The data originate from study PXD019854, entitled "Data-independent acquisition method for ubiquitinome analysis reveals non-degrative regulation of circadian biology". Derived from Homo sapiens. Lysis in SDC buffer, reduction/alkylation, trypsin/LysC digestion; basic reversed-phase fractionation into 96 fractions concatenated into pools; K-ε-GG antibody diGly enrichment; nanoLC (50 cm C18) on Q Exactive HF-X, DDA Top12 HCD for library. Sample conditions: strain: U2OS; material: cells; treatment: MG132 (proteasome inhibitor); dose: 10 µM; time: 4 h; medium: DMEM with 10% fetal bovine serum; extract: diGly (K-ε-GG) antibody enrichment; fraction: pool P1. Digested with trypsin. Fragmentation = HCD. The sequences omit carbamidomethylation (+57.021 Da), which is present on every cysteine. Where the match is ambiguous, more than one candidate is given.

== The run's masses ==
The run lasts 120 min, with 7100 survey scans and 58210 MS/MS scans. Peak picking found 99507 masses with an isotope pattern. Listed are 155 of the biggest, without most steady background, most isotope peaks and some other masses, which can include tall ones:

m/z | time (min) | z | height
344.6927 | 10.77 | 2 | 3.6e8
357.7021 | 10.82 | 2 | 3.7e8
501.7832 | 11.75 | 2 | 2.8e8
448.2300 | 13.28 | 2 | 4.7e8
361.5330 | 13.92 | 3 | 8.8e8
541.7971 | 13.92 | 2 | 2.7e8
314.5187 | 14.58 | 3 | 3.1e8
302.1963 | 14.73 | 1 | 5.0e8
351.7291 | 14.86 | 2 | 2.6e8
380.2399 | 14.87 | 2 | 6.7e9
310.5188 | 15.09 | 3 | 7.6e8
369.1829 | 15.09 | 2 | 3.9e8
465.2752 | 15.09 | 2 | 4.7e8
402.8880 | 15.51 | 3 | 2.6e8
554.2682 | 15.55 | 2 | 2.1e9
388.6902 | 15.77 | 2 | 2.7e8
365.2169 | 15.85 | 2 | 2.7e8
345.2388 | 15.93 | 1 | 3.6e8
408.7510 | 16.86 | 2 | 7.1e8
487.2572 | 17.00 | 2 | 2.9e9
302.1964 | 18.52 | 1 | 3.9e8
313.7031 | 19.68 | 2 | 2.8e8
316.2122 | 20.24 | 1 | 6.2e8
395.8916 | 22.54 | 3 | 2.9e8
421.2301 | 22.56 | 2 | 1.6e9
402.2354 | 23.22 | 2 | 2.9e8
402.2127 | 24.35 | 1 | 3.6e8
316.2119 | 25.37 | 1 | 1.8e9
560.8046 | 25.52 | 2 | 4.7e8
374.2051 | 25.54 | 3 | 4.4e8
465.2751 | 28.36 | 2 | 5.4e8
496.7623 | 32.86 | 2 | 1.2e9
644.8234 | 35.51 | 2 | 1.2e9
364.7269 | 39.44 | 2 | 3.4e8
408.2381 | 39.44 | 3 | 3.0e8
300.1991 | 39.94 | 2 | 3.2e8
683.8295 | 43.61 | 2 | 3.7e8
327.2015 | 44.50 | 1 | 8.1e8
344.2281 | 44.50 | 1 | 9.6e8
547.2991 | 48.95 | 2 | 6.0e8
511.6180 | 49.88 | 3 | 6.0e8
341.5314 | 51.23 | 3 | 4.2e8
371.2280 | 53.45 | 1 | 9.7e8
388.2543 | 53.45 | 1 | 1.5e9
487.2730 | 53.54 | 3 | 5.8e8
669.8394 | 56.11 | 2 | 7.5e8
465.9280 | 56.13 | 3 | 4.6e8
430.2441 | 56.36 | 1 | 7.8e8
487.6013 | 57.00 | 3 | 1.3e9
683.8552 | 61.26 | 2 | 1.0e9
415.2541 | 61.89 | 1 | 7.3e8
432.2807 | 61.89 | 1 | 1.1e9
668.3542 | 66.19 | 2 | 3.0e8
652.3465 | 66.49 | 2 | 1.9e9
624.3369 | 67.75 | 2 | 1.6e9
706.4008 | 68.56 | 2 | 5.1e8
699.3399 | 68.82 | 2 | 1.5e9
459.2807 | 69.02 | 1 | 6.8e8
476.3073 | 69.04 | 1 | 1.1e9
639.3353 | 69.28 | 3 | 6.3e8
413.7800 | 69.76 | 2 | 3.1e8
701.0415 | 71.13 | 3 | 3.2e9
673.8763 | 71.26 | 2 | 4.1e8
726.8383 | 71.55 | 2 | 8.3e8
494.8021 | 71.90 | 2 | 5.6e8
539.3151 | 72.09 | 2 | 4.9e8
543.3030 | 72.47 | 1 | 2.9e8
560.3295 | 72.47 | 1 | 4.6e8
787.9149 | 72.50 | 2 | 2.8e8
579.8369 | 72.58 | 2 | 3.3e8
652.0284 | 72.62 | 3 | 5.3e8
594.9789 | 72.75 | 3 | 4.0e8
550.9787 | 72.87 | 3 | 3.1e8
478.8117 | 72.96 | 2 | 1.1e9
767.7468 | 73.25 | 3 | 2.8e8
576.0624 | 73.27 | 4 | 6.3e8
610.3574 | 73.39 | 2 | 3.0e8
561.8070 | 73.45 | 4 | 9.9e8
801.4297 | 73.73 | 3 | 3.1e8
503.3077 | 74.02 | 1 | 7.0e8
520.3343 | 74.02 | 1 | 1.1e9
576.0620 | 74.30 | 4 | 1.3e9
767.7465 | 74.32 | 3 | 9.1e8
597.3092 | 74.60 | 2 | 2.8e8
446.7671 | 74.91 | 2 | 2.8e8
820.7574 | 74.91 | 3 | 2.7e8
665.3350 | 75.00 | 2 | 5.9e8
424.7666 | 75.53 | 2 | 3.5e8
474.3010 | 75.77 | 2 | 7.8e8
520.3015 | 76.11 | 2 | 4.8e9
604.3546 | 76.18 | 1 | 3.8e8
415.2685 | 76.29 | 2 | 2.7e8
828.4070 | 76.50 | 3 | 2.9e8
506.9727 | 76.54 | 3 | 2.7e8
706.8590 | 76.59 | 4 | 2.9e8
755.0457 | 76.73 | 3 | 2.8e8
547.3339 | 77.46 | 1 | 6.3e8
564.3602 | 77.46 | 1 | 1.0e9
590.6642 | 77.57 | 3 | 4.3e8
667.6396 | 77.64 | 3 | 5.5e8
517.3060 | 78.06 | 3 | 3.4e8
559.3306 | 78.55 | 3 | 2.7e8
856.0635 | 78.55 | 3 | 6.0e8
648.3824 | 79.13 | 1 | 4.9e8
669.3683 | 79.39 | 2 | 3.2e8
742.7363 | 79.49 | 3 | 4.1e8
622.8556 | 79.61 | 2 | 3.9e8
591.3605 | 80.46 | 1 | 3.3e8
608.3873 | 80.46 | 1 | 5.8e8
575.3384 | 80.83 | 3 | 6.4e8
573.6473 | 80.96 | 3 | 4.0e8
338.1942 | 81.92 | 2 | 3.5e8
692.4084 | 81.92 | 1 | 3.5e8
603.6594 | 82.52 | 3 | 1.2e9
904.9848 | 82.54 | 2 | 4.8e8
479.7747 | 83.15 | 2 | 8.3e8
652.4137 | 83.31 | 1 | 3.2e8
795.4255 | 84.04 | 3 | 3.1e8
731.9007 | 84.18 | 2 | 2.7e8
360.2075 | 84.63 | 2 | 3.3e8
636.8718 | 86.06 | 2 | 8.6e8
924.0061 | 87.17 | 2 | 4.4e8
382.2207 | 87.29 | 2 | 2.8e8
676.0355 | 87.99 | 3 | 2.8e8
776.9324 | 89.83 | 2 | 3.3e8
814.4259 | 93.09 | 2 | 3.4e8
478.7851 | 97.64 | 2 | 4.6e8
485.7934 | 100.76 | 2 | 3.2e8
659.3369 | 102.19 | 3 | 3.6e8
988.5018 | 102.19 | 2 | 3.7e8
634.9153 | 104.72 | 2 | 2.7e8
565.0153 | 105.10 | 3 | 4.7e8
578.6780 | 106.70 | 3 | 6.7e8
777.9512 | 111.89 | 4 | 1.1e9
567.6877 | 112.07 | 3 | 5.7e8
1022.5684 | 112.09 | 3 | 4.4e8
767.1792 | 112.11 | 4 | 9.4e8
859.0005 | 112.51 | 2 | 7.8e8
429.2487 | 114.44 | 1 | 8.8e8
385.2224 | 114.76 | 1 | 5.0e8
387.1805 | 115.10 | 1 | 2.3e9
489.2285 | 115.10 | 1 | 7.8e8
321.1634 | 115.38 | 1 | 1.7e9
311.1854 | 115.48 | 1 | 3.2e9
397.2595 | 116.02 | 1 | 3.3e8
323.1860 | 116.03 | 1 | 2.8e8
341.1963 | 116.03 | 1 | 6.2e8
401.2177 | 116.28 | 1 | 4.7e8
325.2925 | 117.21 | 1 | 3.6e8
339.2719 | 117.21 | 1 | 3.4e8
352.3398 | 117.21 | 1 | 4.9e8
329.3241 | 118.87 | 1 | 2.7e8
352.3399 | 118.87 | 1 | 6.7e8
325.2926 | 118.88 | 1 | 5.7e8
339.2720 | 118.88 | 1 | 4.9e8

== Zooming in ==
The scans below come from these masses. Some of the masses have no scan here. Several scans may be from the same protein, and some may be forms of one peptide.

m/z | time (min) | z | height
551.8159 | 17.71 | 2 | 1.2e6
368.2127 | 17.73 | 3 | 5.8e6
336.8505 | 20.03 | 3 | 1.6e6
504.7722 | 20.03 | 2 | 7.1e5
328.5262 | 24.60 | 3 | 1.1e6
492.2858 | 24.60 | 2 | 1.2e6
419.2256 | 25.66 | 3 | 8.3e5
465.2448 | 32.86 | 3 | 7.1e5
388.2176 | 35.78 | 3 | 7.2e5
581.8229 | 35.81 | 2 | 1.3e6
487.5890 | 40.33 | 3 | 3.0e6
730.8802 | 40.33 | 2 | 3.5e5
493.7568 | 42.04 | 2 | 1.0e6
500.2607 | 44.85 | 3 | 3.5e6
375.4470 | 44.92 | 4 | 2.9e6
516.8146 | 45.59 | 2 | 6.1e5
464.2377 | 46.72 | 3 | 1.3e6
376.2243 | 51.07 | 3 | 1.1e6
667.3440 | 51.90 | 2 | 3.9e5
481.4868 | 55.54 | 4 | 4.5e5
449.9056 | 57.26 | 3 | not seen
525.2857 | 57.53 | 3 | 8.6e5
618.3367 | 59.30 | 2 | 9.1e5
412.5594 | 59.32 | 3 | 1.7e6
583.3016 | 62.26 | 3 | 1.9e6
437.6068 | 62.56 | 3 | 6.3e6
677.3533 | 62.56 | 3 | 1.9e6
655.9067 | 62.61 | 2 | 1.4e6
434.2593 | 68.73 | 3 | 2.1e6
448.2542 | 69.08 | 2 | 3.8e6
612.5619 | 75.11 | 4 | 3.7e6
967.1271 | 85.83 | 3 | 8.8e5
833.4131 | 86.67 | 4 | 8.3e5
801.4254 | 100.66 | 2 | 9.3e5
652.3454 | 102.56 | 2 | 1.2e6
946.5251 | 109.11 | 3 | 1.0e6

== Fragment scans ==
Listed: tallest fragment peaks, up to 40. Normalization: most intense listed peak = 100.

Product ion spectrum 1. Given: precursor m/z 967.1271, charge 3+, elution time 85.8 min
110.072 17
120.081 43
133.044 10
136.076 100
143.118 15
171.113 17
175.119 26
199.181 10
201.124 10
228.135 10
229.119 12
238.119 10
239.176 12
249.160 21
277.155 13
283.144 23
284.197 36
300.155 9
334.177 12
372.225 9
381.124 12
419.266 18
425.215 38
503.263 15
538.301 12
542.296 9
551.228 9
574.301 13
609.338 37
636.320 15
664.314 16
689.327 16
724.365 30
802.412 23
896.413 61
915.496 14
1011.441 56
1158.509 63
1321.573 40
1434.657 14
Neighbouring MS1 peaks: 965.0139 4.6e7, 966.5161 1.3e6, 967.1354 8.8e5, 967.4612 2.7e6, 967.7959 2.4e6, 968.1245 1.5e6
Peaks accounted for: {"y1": 175.12, "y3": 425.22, "y4": 538.30, "y5": 609.34, "y6": 724.37, "y8": 896.41, "y9": 1011.44, "y10": 1158.51, "y11": 1321.57, "y12": 1434.66, "b2": 171.11, "b3": 284.20, "b6": 664.31, "a2": 143.12, "a6": 636.32, "IS internal": 201.12, "DI internal": 229.12, "LY-CO internal": 249.16, "LY internal": 277.16, "ADI internal": 300.16, "GLY internal": 334.18, "YGC internal": 381.12, "PYK(gg) internal": 503.26, "K(gg)ADI internal": 542.30, "PYK(gg)A internal": 574.30, "PYK(gg)AD internal": 689.33, "PYK(gg)ADI internal": 802.41, "F immonium": 120.08, "C(cam) immonium": 133.04, "Y immonium": 136.08}
What it could be:
* LGLYGCPYK(gg)ADILYFDGDDAISYR | firm

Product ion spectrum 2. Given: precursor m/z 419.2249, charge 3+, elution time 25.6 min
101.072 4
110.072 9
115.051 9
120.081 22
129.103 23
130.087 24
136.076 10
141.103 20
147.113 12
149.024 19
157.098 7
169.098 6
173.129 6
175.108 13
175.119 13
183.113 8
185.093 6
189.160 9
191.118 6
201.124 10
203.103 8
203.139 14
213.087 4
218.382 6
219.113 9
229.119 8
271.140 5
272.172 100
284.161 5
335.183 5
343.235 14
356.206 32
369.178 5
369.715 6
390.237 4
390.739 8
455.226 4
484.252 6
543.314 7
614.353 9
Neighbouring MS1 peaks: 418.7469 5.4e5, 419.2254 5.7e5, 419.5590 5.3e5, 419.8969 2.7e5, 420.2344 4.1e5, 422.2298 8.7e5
Peaks accounted for: {"y1": 175.12, "y2": 272.17, "y4": 484.25, "b2": 203.10, "b2-H2O": 185.09, "b3-H2O": 284.16, "a2": 175.11, "K(gg)PD internal": 455.23}
What it could be:
* TTVEVK(gg)PDPR | good

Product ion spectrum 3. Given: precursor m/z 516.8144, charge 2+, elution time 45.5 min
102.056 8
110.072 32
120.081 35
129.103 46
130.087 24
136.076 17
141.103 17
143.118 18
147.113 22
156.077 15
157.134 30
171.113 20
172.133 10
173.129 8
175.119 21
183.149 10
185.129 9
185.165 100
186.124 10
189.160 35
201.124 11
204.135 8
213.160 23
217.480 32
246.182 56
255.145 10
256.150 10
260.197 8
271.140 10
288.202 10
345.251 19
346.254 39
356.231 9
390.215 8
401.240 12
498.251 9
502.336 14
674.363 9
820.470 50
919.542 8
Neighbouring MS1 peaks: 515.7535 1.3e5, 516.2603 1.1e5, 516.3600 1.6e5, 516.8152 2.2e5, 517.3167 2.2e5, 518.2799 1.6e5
Peaks accounted for: {"y1": 147.11, "y2": 260.20, "y3": 502.34, "y6": 820.47, "y7": 919.54, "b2": 213.16, "y1-H2O": 129.10, "y1-NH3": 130.09, "a2": 185.17, "VGN internal": 271.14, "F immonium": 120.08}
What it could be:
* LVGNFK(gg)LK | firm

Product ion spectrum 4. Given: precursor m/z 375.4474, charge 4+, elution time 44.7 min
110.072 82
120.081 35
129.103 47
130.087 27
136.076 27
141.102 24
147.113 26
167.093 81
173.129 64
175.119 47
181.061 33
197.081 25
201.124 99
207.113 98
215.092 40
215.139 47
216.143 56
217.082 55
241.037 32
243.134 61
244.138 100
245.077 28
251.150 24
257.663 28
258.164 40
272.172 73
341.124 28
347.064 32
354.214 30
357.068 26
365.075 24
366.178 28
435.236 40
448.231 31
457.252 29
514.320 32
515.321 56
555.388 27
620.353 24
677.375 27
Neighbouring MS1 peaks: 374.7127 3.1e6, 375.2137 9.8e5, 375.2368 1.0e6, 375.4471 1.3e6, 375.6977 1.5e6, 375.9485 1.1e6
Peaks accounted for: {"y1": 175.12, "y2": 272.17, "y3": 435.24, "y4": 677.38, "y6++": 457.25, "a2": 201.12, "DLH internal": 366.18, "H immonium": 110.07, "Y immonium": 136.08}
What it could be:
* LDEDLHVK(gg)YPR | firm

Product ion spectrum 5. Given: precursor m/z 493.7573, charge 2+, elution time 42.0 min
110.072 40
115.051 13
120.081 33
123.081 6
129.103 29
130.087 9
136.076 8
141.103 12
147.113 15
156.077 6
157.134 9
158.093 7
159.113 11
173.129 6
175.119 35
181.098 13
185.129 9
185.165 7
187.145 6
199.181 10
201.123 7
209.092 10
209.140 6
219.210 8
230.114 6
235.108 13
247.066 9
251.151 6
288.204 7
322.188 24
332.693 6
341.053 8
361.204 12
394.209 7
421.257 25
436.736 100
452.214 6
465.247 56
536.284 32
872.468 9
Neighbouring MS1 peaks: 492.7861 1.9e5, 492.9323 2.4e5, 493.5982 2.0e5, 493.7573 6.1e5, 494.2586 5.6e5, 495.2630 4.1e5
Peaks accounted for: {"y1": 175.12, "y2": 322.19, "y3": 421.26, "y4": 536.28, "b2": 209.09, "y1-NH3": 158.09, "a2": 181.10, "F immonium": 120.08}
What it could be:
* (pyro)-QPK(gg)DVFR | firm

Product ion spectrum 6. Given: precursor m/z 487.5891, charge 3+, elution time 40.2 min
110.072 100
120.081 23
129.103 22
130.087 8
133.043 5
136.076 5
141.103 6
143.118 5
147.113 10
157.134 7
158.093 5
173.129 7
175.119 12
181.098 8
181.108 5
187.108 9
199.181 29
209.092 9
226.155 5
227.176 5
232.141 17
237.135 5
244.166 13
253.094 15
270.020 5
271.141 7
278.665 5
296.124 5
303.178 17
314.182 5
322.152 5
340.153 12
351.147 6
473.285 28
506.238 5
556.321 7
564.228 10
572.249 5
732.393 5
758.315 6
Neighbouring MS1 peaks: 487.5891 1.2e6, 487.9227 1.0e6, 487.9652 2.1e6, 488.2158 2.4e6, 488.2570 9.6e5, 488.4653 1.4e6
Peaks accounted for: {"y1": 175.12, "y2": 232.14, "y3": 303.18, "y5": 473.29, "y1-NH3": 158.09, "y6-CH4SO": 556.32, "b2-H2O": 209.09, "b3-H2O": 296.12}
What it could be:
* EPSLK(gg)ATM(ox)GLAGR | good

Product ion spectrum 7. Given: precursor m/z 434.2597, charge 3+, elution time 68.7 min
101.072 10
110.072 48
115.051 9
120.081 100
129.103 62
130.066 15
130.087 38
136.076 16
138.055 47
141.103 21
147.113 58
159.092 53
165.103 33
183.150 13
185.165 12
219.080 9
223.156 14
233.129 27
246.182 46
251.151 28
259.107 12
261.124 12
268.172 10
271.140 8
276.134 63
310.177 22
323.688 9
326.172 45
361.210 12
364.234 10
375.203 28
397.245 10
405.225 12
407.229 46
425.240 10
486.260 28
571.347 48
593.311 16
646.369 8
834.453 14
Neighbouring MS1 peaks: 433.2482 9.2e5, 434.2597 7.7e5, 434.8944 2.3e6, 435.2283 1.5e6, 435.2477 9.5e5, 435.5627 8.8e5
Peaks accounted for: {"y1": 147.11, "y2": 246.18, "y3": 361.21, "y5": 571.35, "b2": 276.13, "b3": 375.20, "y1-H2O": 129.10, "y1-NH3": 130.09, "b2-NH3": 259.11, "PLD internal": 326.17, "PLDV internal": 425.24, "Q immonium": 101.07, "F immonium": 120.08}
What it could be:
* FQVLK(gg)PLDVK | firm

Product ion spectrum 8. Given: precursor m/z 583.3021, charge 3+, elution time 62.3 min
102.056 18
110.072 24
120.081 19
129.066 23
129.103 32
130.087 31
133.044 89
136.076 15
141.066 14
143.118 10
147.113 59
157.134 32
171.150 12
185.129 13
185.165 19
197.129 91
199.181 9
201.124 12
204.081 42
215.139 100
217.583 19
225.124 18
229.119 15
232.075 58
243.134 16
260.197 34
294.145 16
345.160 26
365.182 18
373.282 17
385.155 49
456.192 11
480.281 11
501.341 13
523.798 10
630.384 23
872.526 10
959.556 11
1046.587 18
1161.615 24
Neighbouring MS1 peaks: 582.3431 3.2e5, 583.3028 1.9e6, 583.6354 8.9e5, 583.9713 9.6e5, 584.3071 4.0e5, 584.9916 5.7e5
Peaks accounted for: {"y1": 147.11, "y2": 260.20, "y3": 373.28, "y4": 501.34, "y5": 630.38, "y6": 872.53, "y7": 959.56, "y7++": 480.28, "y8": 1046.59, "y8++": 523.80, "y9": 1161.62, "b2": 243.13, "y1-H2O": 129.10, "y1-NH3": 130.09, "b2-H2O": 225.12, "b3-H2O": 385.16, "b4-H2O": 456.19, "a1": 102.06, "a2": 215.14, "AL-CO internal": 157.13, "AL internal": 185.13, "LD-CO internal": 201.12, "CA-CO internal": 204.08, "LD internal": 229.12, "CA internal": 232.08, "ICA internal": 345.16, "C(cam) immonium": 133.04}
What it could be:
* EICALDSSK(gg)EQLLK | firm

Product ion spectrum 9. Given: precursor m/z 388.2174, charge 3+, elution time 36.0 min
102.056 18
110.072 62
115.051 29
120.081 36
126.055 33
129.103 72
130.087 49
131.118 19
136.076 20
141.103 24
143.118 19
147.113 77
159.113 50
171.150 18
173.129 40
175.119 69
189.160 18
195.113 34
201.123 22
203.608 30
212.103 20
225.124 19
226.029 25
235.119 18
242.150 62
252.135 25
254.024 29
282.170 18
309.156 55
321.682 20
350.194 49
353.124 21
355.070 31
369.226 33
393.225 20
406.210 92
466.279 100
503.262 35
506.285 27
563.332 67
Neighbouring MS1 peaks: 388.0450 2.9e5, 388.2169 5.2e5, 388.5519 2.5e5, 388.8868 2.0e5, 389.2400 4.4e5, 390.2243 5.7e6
Peaks accounted for: {"y1": 175.12, "y3": 369.23, "y4": 466.28, "y5": 563.33, "y5++": 282.17, "b2": 115.05, "b3": 212.10, "b4": 309.16, "b5": 406.21, "b6": 503.26, "GPP internal": 252.14}
What it could be:
* GGPPPPPPPPPR | firm

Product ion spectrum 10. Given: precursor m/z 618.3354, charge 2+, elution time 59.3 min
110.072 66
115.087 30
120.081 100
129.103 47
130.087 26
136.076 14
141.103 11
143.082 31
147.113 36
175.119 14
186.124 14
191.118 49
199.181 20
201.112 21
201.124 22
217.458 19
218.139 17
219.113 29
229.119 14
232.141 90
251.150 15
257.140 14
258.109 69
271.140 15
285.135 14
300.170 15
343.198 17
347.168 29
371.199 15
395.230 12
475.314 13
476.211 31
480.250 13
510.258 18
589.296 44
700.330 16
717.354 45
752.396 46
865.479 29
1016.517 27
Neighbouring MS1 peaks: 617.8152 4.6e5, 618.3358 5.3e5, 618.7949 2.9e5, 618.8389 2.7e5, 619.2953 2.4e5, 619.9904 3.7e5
Peaks accounted for: {"y1": 147.11, "y3": 395.23, "y4": 510.26, "y5": 752.40, "y6": 865.48, "b2": 143.08, "b3": 258.11, "y1-H2O": 129.10, "y1-NH3": 130.09, "a2": 115.09, "F immonium": 120.08}
What it could be:
* AADLIK(gg)DFTK | firm

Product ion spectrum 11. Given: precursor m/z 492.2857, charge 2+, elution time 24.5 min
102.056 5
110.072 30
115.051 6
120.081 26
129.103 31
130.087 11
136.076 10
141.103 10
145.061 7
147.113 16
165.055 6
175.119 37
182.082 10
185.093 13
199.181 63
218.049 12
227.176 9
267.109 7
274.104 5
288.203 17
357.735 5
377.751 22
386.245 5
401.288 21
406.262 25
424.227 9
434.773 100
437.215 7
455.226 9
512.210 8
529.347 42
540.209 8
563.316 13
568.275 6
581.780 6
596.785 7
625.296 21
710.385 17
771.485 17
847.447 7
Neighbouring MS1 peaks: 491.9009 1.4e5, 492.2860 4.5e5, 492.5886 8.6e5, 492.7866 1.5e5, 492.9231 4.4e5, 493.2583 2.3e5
Peaks accounted for: {"y1": 175.12, "y2": 288.20, "y3": 401.29, "y4": 529.35, "y5": 771.49, "y5++": 386.25, "y6++": 434.77, "b3": 455.23, "b3-H2O": 437.22, "a2": 185.09}
What it could be:
* DPK(gg)QIIR | firm

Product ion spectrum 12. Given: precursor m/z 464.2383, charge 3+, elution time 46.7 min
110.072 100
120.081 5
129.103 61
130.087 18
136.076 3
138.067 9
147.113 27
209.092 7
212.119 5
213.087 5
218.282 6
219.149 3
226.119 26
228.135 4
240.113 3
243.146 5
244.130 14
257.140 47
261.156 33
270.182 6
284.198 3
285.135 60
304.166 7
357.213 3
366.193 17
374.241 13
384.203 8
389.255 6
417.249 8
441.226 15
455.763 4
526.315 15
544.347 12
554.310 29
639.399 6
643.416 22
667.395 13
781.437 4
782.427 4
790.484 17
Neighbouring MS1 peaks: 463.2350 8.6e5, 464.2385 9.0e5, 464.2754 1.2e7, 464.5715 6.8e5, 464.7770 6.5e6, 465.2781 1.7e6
Peaks accounted for: {"y3": 417.25, "Y immonium": 136.08}
What it could be:
* ENPDIYK(gg)ELR | tentative
* KKEWWENAGNK picked at isotope +1 | speculative
Apparently also in the isolation window: HFVGILNK [z=2] - y1 147.11, y2 261.16, b2 285.14, y3 374.24, b3 384.20, b4 441.23, y5 544.35, b5 554.31, y6 643.42, b6 667.40, b7 781.44, y7 790.48

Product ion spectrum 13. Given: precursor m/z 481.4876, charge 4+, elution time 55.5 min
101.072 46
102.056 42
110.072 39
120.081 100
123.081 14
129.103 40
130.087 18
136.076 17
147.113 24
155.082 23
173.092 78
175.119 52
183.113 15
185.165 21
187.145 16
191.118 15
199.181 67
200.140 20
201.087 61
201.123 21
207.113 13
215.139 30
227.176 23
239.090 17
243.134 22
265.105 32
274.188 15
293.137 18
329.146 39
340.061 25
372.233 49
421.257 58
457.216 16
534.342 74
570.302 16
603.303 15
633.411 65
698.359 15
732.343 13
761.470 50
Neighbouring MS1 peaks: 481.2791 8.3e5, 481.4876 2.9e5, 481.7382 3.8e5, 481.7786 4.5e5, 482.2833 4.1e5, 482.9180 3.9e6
Peaks accounted for: {"y1": 175.12, "y4": 603.30, "y5": 732.34, "b2": 243.13, "a2": 215.14, "Q immonium": 101.07, "E immonium": 102.06, "H immonium": 110.07, "F immonium": 120.08, "Y immonium": 136.08}
What it could be:
* LEESFETLK(gg)EHYQR | fair

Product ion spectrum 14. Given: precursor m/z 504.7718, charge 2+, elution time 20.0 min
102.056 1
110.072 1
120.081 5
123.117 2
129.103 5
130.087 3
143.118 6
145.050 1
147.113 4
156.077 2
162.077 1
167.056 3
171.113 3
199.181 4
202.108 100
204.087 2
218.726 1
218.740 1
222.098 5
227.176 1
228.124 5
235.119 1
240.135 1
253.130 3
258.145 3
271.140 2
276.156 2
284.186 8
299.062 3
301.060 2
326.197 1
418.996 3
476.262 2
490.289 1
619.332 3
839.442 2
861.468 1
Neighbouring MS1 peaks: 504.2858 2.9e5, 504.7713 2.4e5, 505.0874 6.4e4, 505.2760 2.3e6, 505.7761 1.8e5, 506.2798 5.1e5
Peaks accounted for: {"y1": 147.11, "y2": 276.16, "y4": 490.29, "y5": 619.33, "y6": 861.47, "y1-H2O": 129.10, "y1-NH3": 130.09, "y2-H2O": 258.15, "E immonium": 102.06, "F immonium": 120.08}
What it could be:
* FK(gg)ETIEK | good

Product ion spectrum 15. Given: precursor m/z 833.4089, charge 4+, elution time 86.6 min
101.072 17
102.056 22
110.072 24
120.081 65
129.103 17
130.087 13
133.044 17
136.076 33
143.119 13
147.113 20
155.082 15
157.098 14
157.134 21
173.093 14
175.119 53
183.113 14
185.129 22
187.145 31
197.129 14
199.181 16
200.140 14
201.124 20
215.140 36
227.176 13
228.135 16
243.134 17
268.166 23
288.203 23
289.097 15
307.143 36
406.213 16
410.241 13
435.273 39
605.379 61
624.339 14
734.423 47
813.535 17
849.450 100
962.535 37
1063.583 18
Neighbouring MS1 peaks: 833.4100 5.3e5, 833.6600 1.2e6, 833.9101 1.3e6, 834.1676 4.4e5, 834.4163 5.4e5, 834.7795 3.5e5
Peaks accounted for: {"y1": 175.12, "y2": 288.20, "y3": 435.27, "y5": 605.38, "y6": 734.42, "y7": 849.45, "y8": 962.54, "y9": 1063.58, "y11++": 624.34, "b2": 173.09, "b2-H2O": 155.08, "b3-H2O": 268.17, "SL-H2O internal": 183.11, "TL-CO internal": 187.15, "TL-H2O internal": 197.13, "SL internal": 201.12, "TL internal": 215.14, "LE internal": 243.13, "CGA internal": 289.10, "Q immonium": 101.07, "E immonium": 102.06, "H immonium": 110.07, "F immonium": 120.08, "C(cam) immonium": 133.04}
What it could be:
* ATLEDVK(gg)HQLCSLCGAEGPSTLDEGLFLR | good

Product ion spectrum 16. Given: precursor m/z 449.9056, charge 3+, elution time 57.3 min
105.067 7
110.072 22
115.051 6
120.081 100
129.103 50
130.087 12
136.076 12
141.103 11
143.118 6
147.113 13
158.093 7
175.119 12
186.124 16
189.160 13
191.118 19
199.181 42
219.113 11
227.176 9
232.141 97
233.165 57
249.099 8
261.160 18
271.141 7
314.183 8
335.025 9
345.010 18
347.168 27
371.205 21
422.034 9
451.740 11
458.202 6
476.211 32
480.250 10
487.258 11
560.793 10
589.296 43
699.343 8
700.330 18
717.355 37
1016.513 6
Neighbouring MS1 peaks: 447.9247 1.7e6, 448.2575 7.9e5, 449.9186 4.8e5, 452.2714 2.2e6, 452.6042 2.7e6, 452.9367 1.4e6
Peaks accounted for: no assignments
What it could be: unknown

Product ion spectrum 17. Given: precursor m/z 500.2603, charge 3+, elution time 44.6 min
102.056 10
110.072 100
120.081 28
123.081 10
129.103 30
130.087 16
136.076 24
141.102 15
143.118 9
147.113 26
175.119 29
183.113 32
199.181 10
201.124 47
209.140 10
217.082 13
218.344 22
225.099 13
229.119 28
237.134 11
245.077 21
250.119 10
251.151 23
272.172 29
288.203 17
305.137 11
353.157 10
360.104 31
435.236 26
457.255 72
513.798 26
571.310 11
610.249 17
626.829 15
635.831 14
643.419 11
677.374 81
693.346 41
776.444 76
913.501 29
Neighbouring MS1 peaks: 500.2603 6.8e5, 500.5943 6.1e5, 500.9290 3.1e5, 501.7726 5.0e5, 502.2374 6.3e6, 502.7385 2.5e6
Same neutral mass as scan 4, at another charge and at about the same time. Shared peaks include scan 4's y1, y2, y3, y4 and y6++.
Peaks accounted for: {"y1": 175.12, "y2": 272.17, "y3": 435.24, "y4": 677.37, "y5": 776.44, "y6": 913.50, "y6++": 457.26, "y7++": 513.80, "y8++": 571.31, "y9++": 635.83, "y10++": 693.35, "b2": 229.12, "y9-H2O++": 626.83, "a2": 201.12, "HV-CO internal": 209.14, "DE-CO internal": 217.08, "HV internal": 237.13, "DE internal": 245.08, "LH internal": 251.15, "DED internal": 360.10, "E immonium": 102.06, "H immonium": 110.07, "Y immonium": 136.08}
What it could be:
* LDEDLHVK(gg)YPR | firm

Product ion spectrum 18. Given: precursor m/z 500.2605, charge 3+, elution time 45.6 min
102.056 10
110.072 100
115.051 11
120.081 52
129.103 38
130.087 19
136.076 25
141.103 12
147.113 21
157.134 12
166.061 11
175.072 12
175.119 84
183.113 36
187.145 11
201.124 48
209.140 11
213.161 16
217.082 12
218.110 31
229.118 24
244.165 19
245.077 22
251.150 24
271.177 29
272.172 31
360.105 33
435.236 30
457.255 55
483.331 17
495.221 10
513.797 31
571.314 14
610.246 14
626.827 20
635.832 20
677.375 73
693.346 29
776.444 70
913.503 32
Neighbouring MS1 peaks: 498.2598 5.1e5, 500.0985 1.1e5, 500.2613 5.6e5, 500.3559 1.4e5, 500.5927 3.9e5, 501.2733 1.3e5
Same precursor as scan 17. Recurring here: that scan's y4, y5, y6, y6++, y7++, y8++, y9++ and y10++.
Peaks accounted for: {"y1": 175.12, "y2": 272.17, "y3": 435.24, "y4": 677.38, "y5": 776.44, "y6": 913.50, "y6++": 457.26, "y7++": 513.80, "y8++": 571.31, "y9++": 635.83, "y10++": 693.35, "b2": 229.12, "y9-H2O++": 626.83, "a2": 201.12, "DE-CO internal": 217.08, "DE internal": 245.08, "LH internal": 251.15, "DED internal": 360.11, "EDLH internal": 495.22, "E immonium": 102.06, "H immonium": 110.07, "Y immonium": 136.08}
What it could be:
* LDEDLHVK(gg)YPR | firm

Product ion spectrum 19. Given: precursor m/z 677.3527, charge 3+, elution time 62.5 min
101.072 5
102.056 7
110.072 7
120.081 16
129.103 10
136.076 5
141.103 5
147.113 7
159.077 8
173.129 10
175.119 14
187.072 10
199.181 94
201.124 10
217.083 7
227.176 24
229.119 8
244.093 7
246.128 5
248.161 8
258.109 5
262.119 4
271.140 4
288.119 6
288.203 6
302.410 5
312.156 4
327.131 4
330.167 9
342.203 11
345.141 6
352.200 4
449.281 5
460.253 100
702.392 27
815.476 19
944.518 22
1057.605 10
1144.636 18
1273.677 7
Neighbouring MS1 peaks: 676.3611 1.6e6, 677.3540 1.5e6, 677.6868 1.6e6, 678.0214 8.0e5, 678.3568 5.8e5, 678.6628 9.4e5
Peaks accounted for: {"y1": 175.12, "y4": 460.25, "y5": 702.39, "y6": 815.48, "y7": 944.52, "y8": 1057.61, "y9": 1144.64, "y10": 1273.68, "b2": 227.18, "b3": 342.20, "a2": 199.18, "DA-CO internal": 159.08, "SL-CO internal": 173.13, "DA internal": 187.07, "SL internal": 201.12, "TD internal": 217.08, "LD internal": 229.12, "DQ internal": 244.09, "QE internal": 258.11, "DAT internal": 288.12, "ESL-H2O internal": 312.16, "TDQ-H2O internal": 327.13, "ESL internal": 330.17, "TDQ internal": 345.14, "Q immonium": 101.07, "E immonium": 102.06}
What it could be:
* ILDATDQESLELK(gg)PTSR | firm

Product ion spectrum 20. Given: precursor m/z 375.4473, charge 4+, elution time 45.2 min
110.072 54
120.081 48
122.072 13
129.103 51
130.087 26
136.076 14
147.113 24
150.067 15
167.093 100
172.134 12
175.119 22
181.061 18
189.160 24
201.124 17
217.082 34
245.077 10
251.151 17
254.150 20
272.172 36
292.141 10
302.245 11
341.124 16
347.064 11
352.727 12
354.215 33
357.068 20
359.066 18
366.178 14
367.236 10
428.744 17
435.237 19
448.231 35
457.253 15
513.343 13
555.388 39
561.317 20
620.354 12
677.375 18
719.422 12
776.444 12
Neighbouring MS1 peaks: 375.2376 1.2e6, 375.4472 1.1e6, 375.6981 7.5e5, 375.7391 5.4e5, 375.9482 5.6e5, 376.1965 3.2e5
The same precursor as scan 4. The peaks in common include scan 4's y1, y2, y3, y4 and y6++.
Peaks accounted for: {"y1": 175.12, "y2": 272.17, "y3": 435.24, "y4": 677.38, "y5": 776.44, "y6++": 457.25, "a2": 201.12, "DLH internal": 366.18, "H immonium": 110.07, "Y immonium": 136.08}
What it could be:
* LDEDLHVK(gg)YPR | firm

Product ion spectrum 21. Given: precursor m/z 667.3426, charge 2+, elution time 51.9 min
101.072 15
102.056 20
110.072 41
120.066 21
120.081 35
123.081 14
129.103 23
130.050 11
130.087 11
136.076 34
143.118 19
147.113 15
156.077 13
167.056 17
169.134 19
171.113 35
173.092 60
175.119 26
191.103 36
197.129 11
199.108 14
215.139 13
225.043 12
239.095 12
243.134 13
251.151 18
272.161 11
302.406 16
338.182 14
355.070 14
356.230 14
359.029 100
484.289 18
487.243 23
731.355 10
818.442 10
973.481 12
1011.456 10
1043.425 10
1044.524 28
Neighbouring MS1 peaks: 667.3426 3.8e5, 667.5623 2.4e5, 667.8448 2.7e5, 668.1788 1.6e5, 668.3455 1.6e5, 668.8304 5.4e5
Peaks accounted for: {"y1": 120.07, "y2": 191.10, "b2": 356.23, "b3": 484.29, "b5": 731.36, "b7": 973.48, "b7++": 487.24, "b8": 1044.52, "y1-H2O": 102.06, "y2-H2O": 173.09, "y3-H2O": 272.16, "Q immonium": 101.07}
What it could be:
* K(gg)LQSCLEAVAT | firm

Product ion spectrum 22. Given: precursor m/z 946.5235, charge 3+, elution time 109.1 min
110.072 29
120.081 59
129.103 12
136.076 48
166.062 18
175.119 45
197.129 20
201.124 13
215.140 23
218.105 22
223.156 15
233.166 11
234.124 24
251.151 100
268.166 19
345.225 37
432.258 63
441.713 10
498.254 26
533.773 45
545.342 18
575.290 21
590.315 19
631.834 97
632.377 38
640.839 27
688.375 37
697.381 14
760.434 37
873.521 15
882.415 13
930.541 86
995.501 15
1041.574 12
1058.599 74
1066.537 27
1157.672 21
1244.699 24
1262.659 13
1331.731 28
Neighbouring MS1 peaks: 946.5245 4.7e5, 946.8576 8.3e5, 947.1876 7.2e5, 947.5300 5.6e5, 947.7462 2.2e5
Peaks accounted for: {"y1": 175.12, "y3": 345.23, "y4": 432.26, "y5": 545.34, "y6": 632.38, "y7": 760.43, "y8": 873.52, "y9": 930.54, "y10": 1058.60, "y11": 1157.67, "y12": 1244.70, "y13": 1331.73, "b2": 251.15, "b8": 882.42, "b8++": 441.71, "b9": 995.50, "b9++": 498.25, "b10": 1066.54, "b10++": 533.77, "b11++": 590.32, "b12++": 640.84, "b13++": 697.38, "y10-NH3": 1041.57, "b12-H2O": 1262.66, "b12-H2O++": 631.83, "b13-H2O++": 688.38, "a2": 223.16, "LT-H2O internal": 197.13, "SL internal": 201.12, "LT internal": 215.14, "H immonium": 110.07}
What it could be:
* LHPSSSLCLALTLLSSVQGLQSISGLR | firm

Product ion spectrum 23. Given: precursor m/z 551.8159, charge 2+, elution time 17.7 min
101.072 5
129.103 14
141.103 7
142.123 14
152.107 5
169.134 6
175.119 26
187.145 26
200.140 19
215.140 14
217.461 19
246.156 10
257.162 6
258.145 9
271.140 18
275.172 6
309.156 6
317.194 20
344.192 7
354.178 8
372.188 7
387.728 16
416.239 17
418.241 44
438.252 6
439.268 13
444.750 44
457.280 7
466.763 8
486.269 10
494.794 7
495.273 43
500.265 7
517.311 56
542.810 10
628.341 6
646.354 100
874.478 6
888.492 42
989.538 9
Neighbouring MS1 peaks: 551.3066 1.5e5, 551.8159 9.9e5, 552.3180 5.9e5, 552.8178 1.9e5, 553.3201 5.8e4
Peaks accounted for: {"y1": 175.12, "y2": 246.16, "y3": 317.19, "y4": 418.24, "y5": 517.31, "y6": 646.35, "y7": 888.49, "y7++": 444.75, "y8": 989.54, "y8++": 495.27, "b2": 215.14, "b3": 457.28, "y6-H2O": 628.34, "y8-H2O++": 486.27, "b3-H2O": 439.27, "a2": 187.15, "parent-H2O++": 542.81, "TK(gg) internal": 344.19, "K(gg)E-H2O internal": 354.18, "K(gg)E internal": 372.19}
What it could be:
* LTK(gg)EVTAAR | firm

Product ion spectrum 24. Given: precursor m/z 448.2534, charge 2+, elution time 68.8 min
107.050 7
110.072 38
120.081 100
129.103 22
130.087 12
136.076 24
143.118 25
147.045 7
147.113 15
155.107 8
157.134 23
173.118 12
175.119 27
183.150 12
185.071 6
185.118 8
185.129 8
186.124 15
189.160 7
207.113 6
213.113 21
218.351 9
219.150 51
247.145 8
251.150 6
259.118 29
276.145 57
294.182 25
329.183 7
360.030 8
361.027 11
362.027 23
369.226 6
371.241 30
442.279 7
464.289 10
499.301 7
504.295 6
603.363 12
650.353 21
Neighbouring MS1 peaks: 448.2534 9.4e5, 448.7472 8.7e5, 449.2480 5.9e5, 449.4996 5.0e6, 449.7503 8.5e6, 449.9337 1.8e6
Peaks accounted for: no assignments
What it could be: no peptide assigned

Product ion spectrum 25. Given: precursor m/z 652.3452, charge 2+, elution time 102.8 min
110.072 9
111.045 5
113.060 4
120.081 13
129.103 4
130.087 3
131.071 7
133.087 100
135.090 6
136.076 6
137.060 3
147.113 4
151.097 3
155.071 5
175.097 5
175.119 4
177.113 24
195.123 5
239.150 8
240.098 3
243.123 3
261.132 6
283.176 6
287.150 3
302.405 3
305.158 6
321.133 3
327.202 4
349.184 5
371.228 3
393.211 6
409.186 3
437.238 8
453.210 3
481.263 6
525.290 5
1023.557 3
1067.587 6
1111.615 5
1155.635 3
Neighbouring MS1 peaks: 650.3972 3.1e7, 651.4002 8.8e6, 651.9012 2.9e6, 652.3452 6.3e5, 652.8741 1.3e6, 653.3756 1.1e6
Peaks accounted for: no assignments
What it could be: no reliable match

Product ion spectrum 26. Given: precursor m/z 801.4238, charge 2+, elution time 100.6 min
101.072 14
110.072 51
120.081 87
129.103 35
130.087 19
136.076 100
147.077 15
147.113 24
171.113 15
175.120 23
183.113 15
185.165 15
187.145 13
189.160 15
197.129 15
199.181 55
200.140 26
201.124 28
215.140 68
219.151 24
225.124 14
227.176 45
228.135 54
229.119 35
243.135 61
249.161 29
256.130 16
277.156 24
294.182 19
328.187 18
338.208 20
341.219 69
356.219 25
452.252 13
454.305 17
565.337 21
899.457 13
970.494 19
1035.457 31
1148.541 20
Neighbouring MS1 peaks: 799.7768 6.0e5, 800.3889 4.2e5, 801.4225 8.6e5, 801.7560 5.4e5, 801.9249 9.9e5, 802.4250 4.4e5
Peaks accounted for: {"y1": 147.11, "y2": 294.18, "y7": 899.46, "y8": 970.49, "b2": 243.14, "b3": 356.22, "y1-H2O": 129.10, "y1-NH3": 130.09, "y2-NH3": 277.16, "b2-H2O": 225.12, "b3-H2O": 338.21, "a2": 215.14, "IL-CO internal": 199.18, "DL-CO internal": 201.12, "IL internal": 227.18, "DL internal": 229.12, "F immonium": 120.08, "Y immonium": 136.08}
What it could be:
* EILYLAFTDLEFK | good

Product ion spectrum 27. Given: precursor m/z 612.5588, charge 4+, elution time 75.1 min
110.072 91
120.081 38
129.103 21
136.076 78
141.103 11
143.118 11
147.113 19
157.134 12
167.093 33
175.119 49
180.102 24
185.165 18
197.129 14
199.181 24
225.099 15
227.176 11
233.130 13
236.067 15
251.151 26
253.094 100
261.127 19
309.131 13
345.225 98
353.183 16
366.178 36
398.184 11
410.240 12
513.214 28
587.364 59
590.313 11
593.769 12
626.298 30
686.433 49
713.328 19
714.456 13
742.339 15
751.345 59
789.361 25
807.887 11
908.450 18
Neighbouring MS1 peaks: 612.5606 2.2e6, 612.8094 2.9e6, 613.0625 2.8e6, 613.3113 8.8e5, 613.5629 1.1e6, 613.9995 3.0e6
Peaks accounted for: {"y1": 175.12, "y3": 345.23, "y4": 587.36, "y5": 686.43, "b2": 253.09, "b3": 366.18, "b4": 513.21, "b5": 626.30, "b6": 789.36, "b9++": 593.77, "b12++": 751.35, "b13++": 807.89, "b12-H2O++": 742.34, "a2": 225.10, "LM(ox)-CO internal": 233.13, "HL internal": 251.15, "LM(ox) internal": 261.13, "HLM(ox) internal": 398.18, "PYHLSD internal": 713.33, "H immonium": 110.07, "Y immonium": 136.08}
What it could be:
* DHLM(ox)LYPYHLSDIM(ox)VK(gg)GLR | firm

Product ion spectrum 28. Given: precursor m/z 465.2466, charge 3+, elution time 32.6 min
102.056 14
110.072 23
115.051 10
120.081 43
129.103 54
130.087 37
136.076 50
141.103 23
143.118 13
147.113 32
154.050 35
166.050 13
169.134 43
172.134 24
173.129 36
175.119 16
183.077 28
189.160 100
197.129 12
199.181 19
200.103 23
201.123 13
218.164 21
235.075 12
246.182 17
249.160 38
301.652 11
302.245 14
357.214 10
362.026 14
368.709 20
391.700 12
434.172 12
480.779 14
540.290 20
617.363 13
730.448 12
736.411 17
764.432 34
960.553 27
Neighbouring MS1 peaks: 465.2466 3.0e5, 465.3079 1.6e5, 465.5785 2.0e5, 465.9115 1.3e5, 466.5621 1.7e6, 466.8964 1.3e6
Peaks accounted for: {"y1": 147.11, "y2": 246.18, "y4": 617.36, "y5": 764.43, "y7": 960.55, "y7++": 480.78, "b2": 200.10, "b4": 434.17, "y1-H2O": 129.10, "y1-NH3": 130.09, "y3-H2O": 357.21, "b2-NH3": 183.08, "E immonium": 102.06, "F immonium": 120.08}
What it could be:
* AQSM(ox)PVFK(gg)EVK | good

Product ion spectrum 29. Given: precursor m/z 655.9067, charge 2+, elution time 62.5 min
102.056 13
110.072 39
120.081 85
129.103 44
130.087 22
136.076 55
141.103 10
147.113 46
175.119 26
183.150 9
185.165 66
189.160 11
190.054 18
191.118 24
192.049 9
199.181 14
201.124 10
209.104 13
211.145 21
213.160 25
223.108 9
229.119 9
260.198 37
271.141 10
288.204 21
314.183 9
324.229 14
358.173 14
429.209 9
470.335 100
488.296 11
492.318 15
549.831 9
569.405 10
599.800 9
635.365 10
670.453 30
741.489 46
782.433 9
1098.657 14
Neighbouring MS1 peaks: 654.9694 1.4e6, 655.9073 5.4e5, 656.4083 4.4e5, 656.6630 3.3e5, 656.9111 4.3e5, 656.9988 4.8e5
Peaks accounted for: {"y1": 147.11, "y2": 260.20, "y4": 470.34, "y5": 569.41, "y6": 670.45, "y7": 741.49, "y8++": 492.32, "y9": 1098.66, "y9++": 549.83, "b2": 213.16, "y1-H2O": 129.10, "y1-NH3": 130.09, "a2": 185.17, "PI-CO internal": 183.15, "TV internal": 201.12, "PI internal": 211.15, "LD internal": 229.12, "K(gg)A internal": 314.18, "PII internal": 324.23, "DK(gg) internal": 358.17, "DK(gg)A internal": 429.21}
What it could be:
* VLDK(gg)ATVPIIK | firm

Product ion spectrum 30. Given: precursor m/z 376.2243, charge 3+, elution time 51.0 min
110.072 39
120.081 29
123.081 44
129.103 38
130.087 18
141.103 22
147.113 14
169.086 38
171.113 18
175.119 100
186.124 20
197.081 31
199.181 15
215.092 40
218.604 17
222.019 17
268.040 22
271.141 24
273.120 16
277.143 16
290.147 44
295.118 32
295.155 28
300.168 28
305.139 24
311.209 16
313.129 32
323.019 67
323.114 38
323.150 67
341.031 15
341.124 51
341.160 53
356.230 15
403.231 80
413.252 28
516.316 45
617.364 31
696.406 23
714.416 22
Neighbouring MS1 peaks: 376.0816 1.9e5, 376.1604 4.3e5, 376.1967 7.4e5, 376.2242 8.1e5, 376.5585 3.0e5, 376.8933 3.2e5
Peaks accounted for: {"y1": 175.12, "y2": 290.15, "y3": 403.23, "y4": 516.32, "y5": 617.36, "y6": 714.42, "b2": 300.17, "b3": 413.25, "y2-NH3": 273.12, "y6-H2O": 696.41}
What it could be:
* GK(gg)IPTLIDR | firm

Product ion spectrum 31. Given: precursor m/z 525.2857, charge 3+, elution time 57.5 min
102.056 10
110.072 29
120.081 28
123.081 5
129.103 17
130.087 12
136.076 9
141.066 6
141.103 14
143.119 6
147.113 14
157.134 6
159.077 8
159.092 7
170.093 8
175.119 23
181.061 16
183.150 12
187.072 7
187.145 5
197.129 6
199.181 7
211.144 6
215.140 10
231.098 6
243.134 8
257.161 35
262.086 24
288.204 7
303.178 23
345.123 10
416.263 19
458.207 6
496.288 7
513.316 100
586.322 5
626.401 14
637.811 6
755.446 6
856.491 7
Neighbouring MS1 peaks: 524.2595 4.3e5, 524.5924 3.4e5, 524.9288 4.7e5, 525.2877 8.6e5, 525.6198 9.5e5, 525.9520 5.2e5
Peaks accounted for: {"y1": 175.12, "y3": 303.18, "y4": 416.26, "y5": 513.32, "y5++": 257.16, "y6": 626.40, "y7": 755.45, "y8": 856.49, "b2": 262.09, "y5-NH3": 496.29, "b3-H2O": 345.12, "b4-H2O": 458.21, "LP-CO internal": 183.15, "TI-CO internal": 187.15, "TI-H2O internal": 197.13, "LP internal": 211.14, "TI internal": 215.14, "TE internal": 231.10, "EL internal": 243.13, "IK(gg)TE internal": 586.32, "E immonium": 102.06}
What it could be:
* NM(ox)TIK(gg)TELPLGAR | firm

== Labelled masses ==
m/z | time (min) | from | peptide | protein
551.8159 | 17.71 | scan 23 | LTK(gg)EVTAAR | PRPF19
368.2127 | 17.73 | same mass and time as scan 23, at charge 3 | LTK(gg)EVTAAR | PRPF19
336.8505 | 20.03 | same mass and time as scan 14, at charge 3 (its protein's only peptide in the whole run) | FK(gg)ETIEK | BRAP (rests on one peptide)
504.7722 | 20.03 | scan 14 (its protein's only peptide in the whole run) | FK(gg)ETIEK | BRAP (rests on one peptide)
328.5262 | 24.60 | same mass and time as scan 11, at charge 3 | DPK(gg)QIIR | WBP11
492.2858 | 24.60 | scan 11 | DPK(gg)QIIR | WBP11
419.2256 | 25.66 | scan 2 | TTVEVK(gg)PDPR | KIAA0319L
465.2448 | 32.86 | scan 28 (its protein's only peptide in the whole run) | AQSM(ox)PVFK(gg)EVK | KIAA0586 (rests on one peptide)
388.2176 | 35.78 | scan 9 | GGPPPPPPPPPR | MLLT1
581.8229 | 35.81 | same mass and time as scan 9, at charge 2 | GGPPPPPPPPPR | MLLT1
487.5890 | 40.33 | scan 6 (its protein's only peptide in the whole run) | EPSLK(gg)ATM(ox)GLAGR | ALG2 (rests on one peptide)
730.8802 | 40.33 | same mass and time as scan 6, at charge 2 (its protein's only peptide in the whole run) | EPSLK(gg)ATM(ox)GLAGR | ALG2 (rests on one peptide)
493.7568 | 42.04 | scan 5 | (pyro)-QPK(gg)DVFR | TMCC1
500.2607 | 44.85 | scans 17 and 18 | LDEDLHVK(gg)YPR | SLC12A4
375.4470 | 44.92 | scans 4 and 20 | LDEDLHVK(gg)YPR | SLC12A4
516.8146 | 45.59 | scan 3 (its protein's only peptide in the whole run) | LVGNFK(gg)LK | LGR4 (rests on one peptide)
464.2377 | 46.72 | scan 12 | ENPDIYK(gg)ELR (only a guess) | WBP11, if the peptide is right
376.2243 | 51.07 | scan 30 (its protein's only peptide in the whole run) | GK(gg)IPTLIDR | KANSL3 (rests on one peptide)
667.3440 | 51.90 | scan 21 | K(gg)LQSCLEAVAT | MLLT1
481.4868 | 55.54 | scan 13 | LEESFETLK(gg)EHYQR (uncertain) | TMCC1, if the peptide is right
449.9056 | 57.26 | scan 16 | unknown | -
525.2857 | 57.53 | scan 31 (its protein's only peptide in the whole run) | NM(ox)TIK(gg)TELPLGAR | FOXM1 (rests on one peptide)
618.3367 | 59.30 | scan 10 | AADLIK(gg)DFTK | TENT4B
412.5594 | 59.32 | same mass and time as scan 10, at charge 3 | AADLIK(gg)DFTK | TENT4B
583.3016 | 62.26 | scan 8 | EICALDSSK(gg)EQLLK | SYCE1
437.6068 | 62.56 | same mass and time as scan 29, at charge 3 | VLDK(gg)ATVPIIK | TENT4B (or a close relative)
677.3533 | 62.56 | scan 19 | ILDATDQESLELK(gg)PTSR | KIAA0319L
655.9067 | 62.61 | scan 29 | VLDK(gg)ATVPIIK | TENT4B (or a close relative)
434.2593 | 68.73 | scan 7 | FQVLK(gg)PLDVK | TRAPPC13
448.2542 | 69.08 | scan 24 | unknown | -
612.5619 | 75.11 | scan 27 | DHLM(ox)LYPYHLSDIM(ox)VK(gg)GLR | FAM91A1
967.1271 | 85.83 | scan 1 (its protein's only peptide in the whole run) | LGLYGCPYK(gg)ADILYFDGDDAISYR | CNTNAP1 (rests on one peptide)
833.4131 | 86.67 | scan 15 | ATLEDVK(gg)HQLCSLCGAEGPSTLDEGLFLR | SYCE1
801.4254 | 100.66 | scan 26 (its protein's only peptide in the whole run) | EILYLAFTDLEFK | ATG2B (rests on one peptide)
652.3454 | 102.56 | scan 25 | unknown | -
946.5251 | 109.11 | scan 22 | LHPSSSLCLALTLLSSVQGLQSISGLR | TRAPPC13

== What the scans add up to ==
- Scans 2 and 19: 2 peptides of Dyslexia-associated protein KIAA0319-like protein (KIAA0319L, Q8IZA0). These scans cover residues 778-787 and 970-986 of its 1049 residues.
- Scans 7 and 22: 2 peptides of Trafficking protein particle complex subunit 13 (TRAPPC13, A5PLN9). These scans cover residues 166-175 and 362-388 of its 417 residues.
- Scans 8 and 15: 2 peptides of Synaptonemal complex central element protein 1 (SYCE1, Q8N0S2). These scans cover residues 184-197 and 204-232 of its 351 residues.
- Scans 9 and 21: 2 peptides of Protein ENL (MLLT1, Q03111). These scans cover residues 270-281 and 549-559 of its 559 residues.
- Scans 10 and 29: 2 peptides of Terminal nucleotidyltransferase 4B (TENT4B, Q8NDF8). These scans cover residues 211-221 and 243-252 of its 572 residues. 1 of the peptides could also come from a close relative.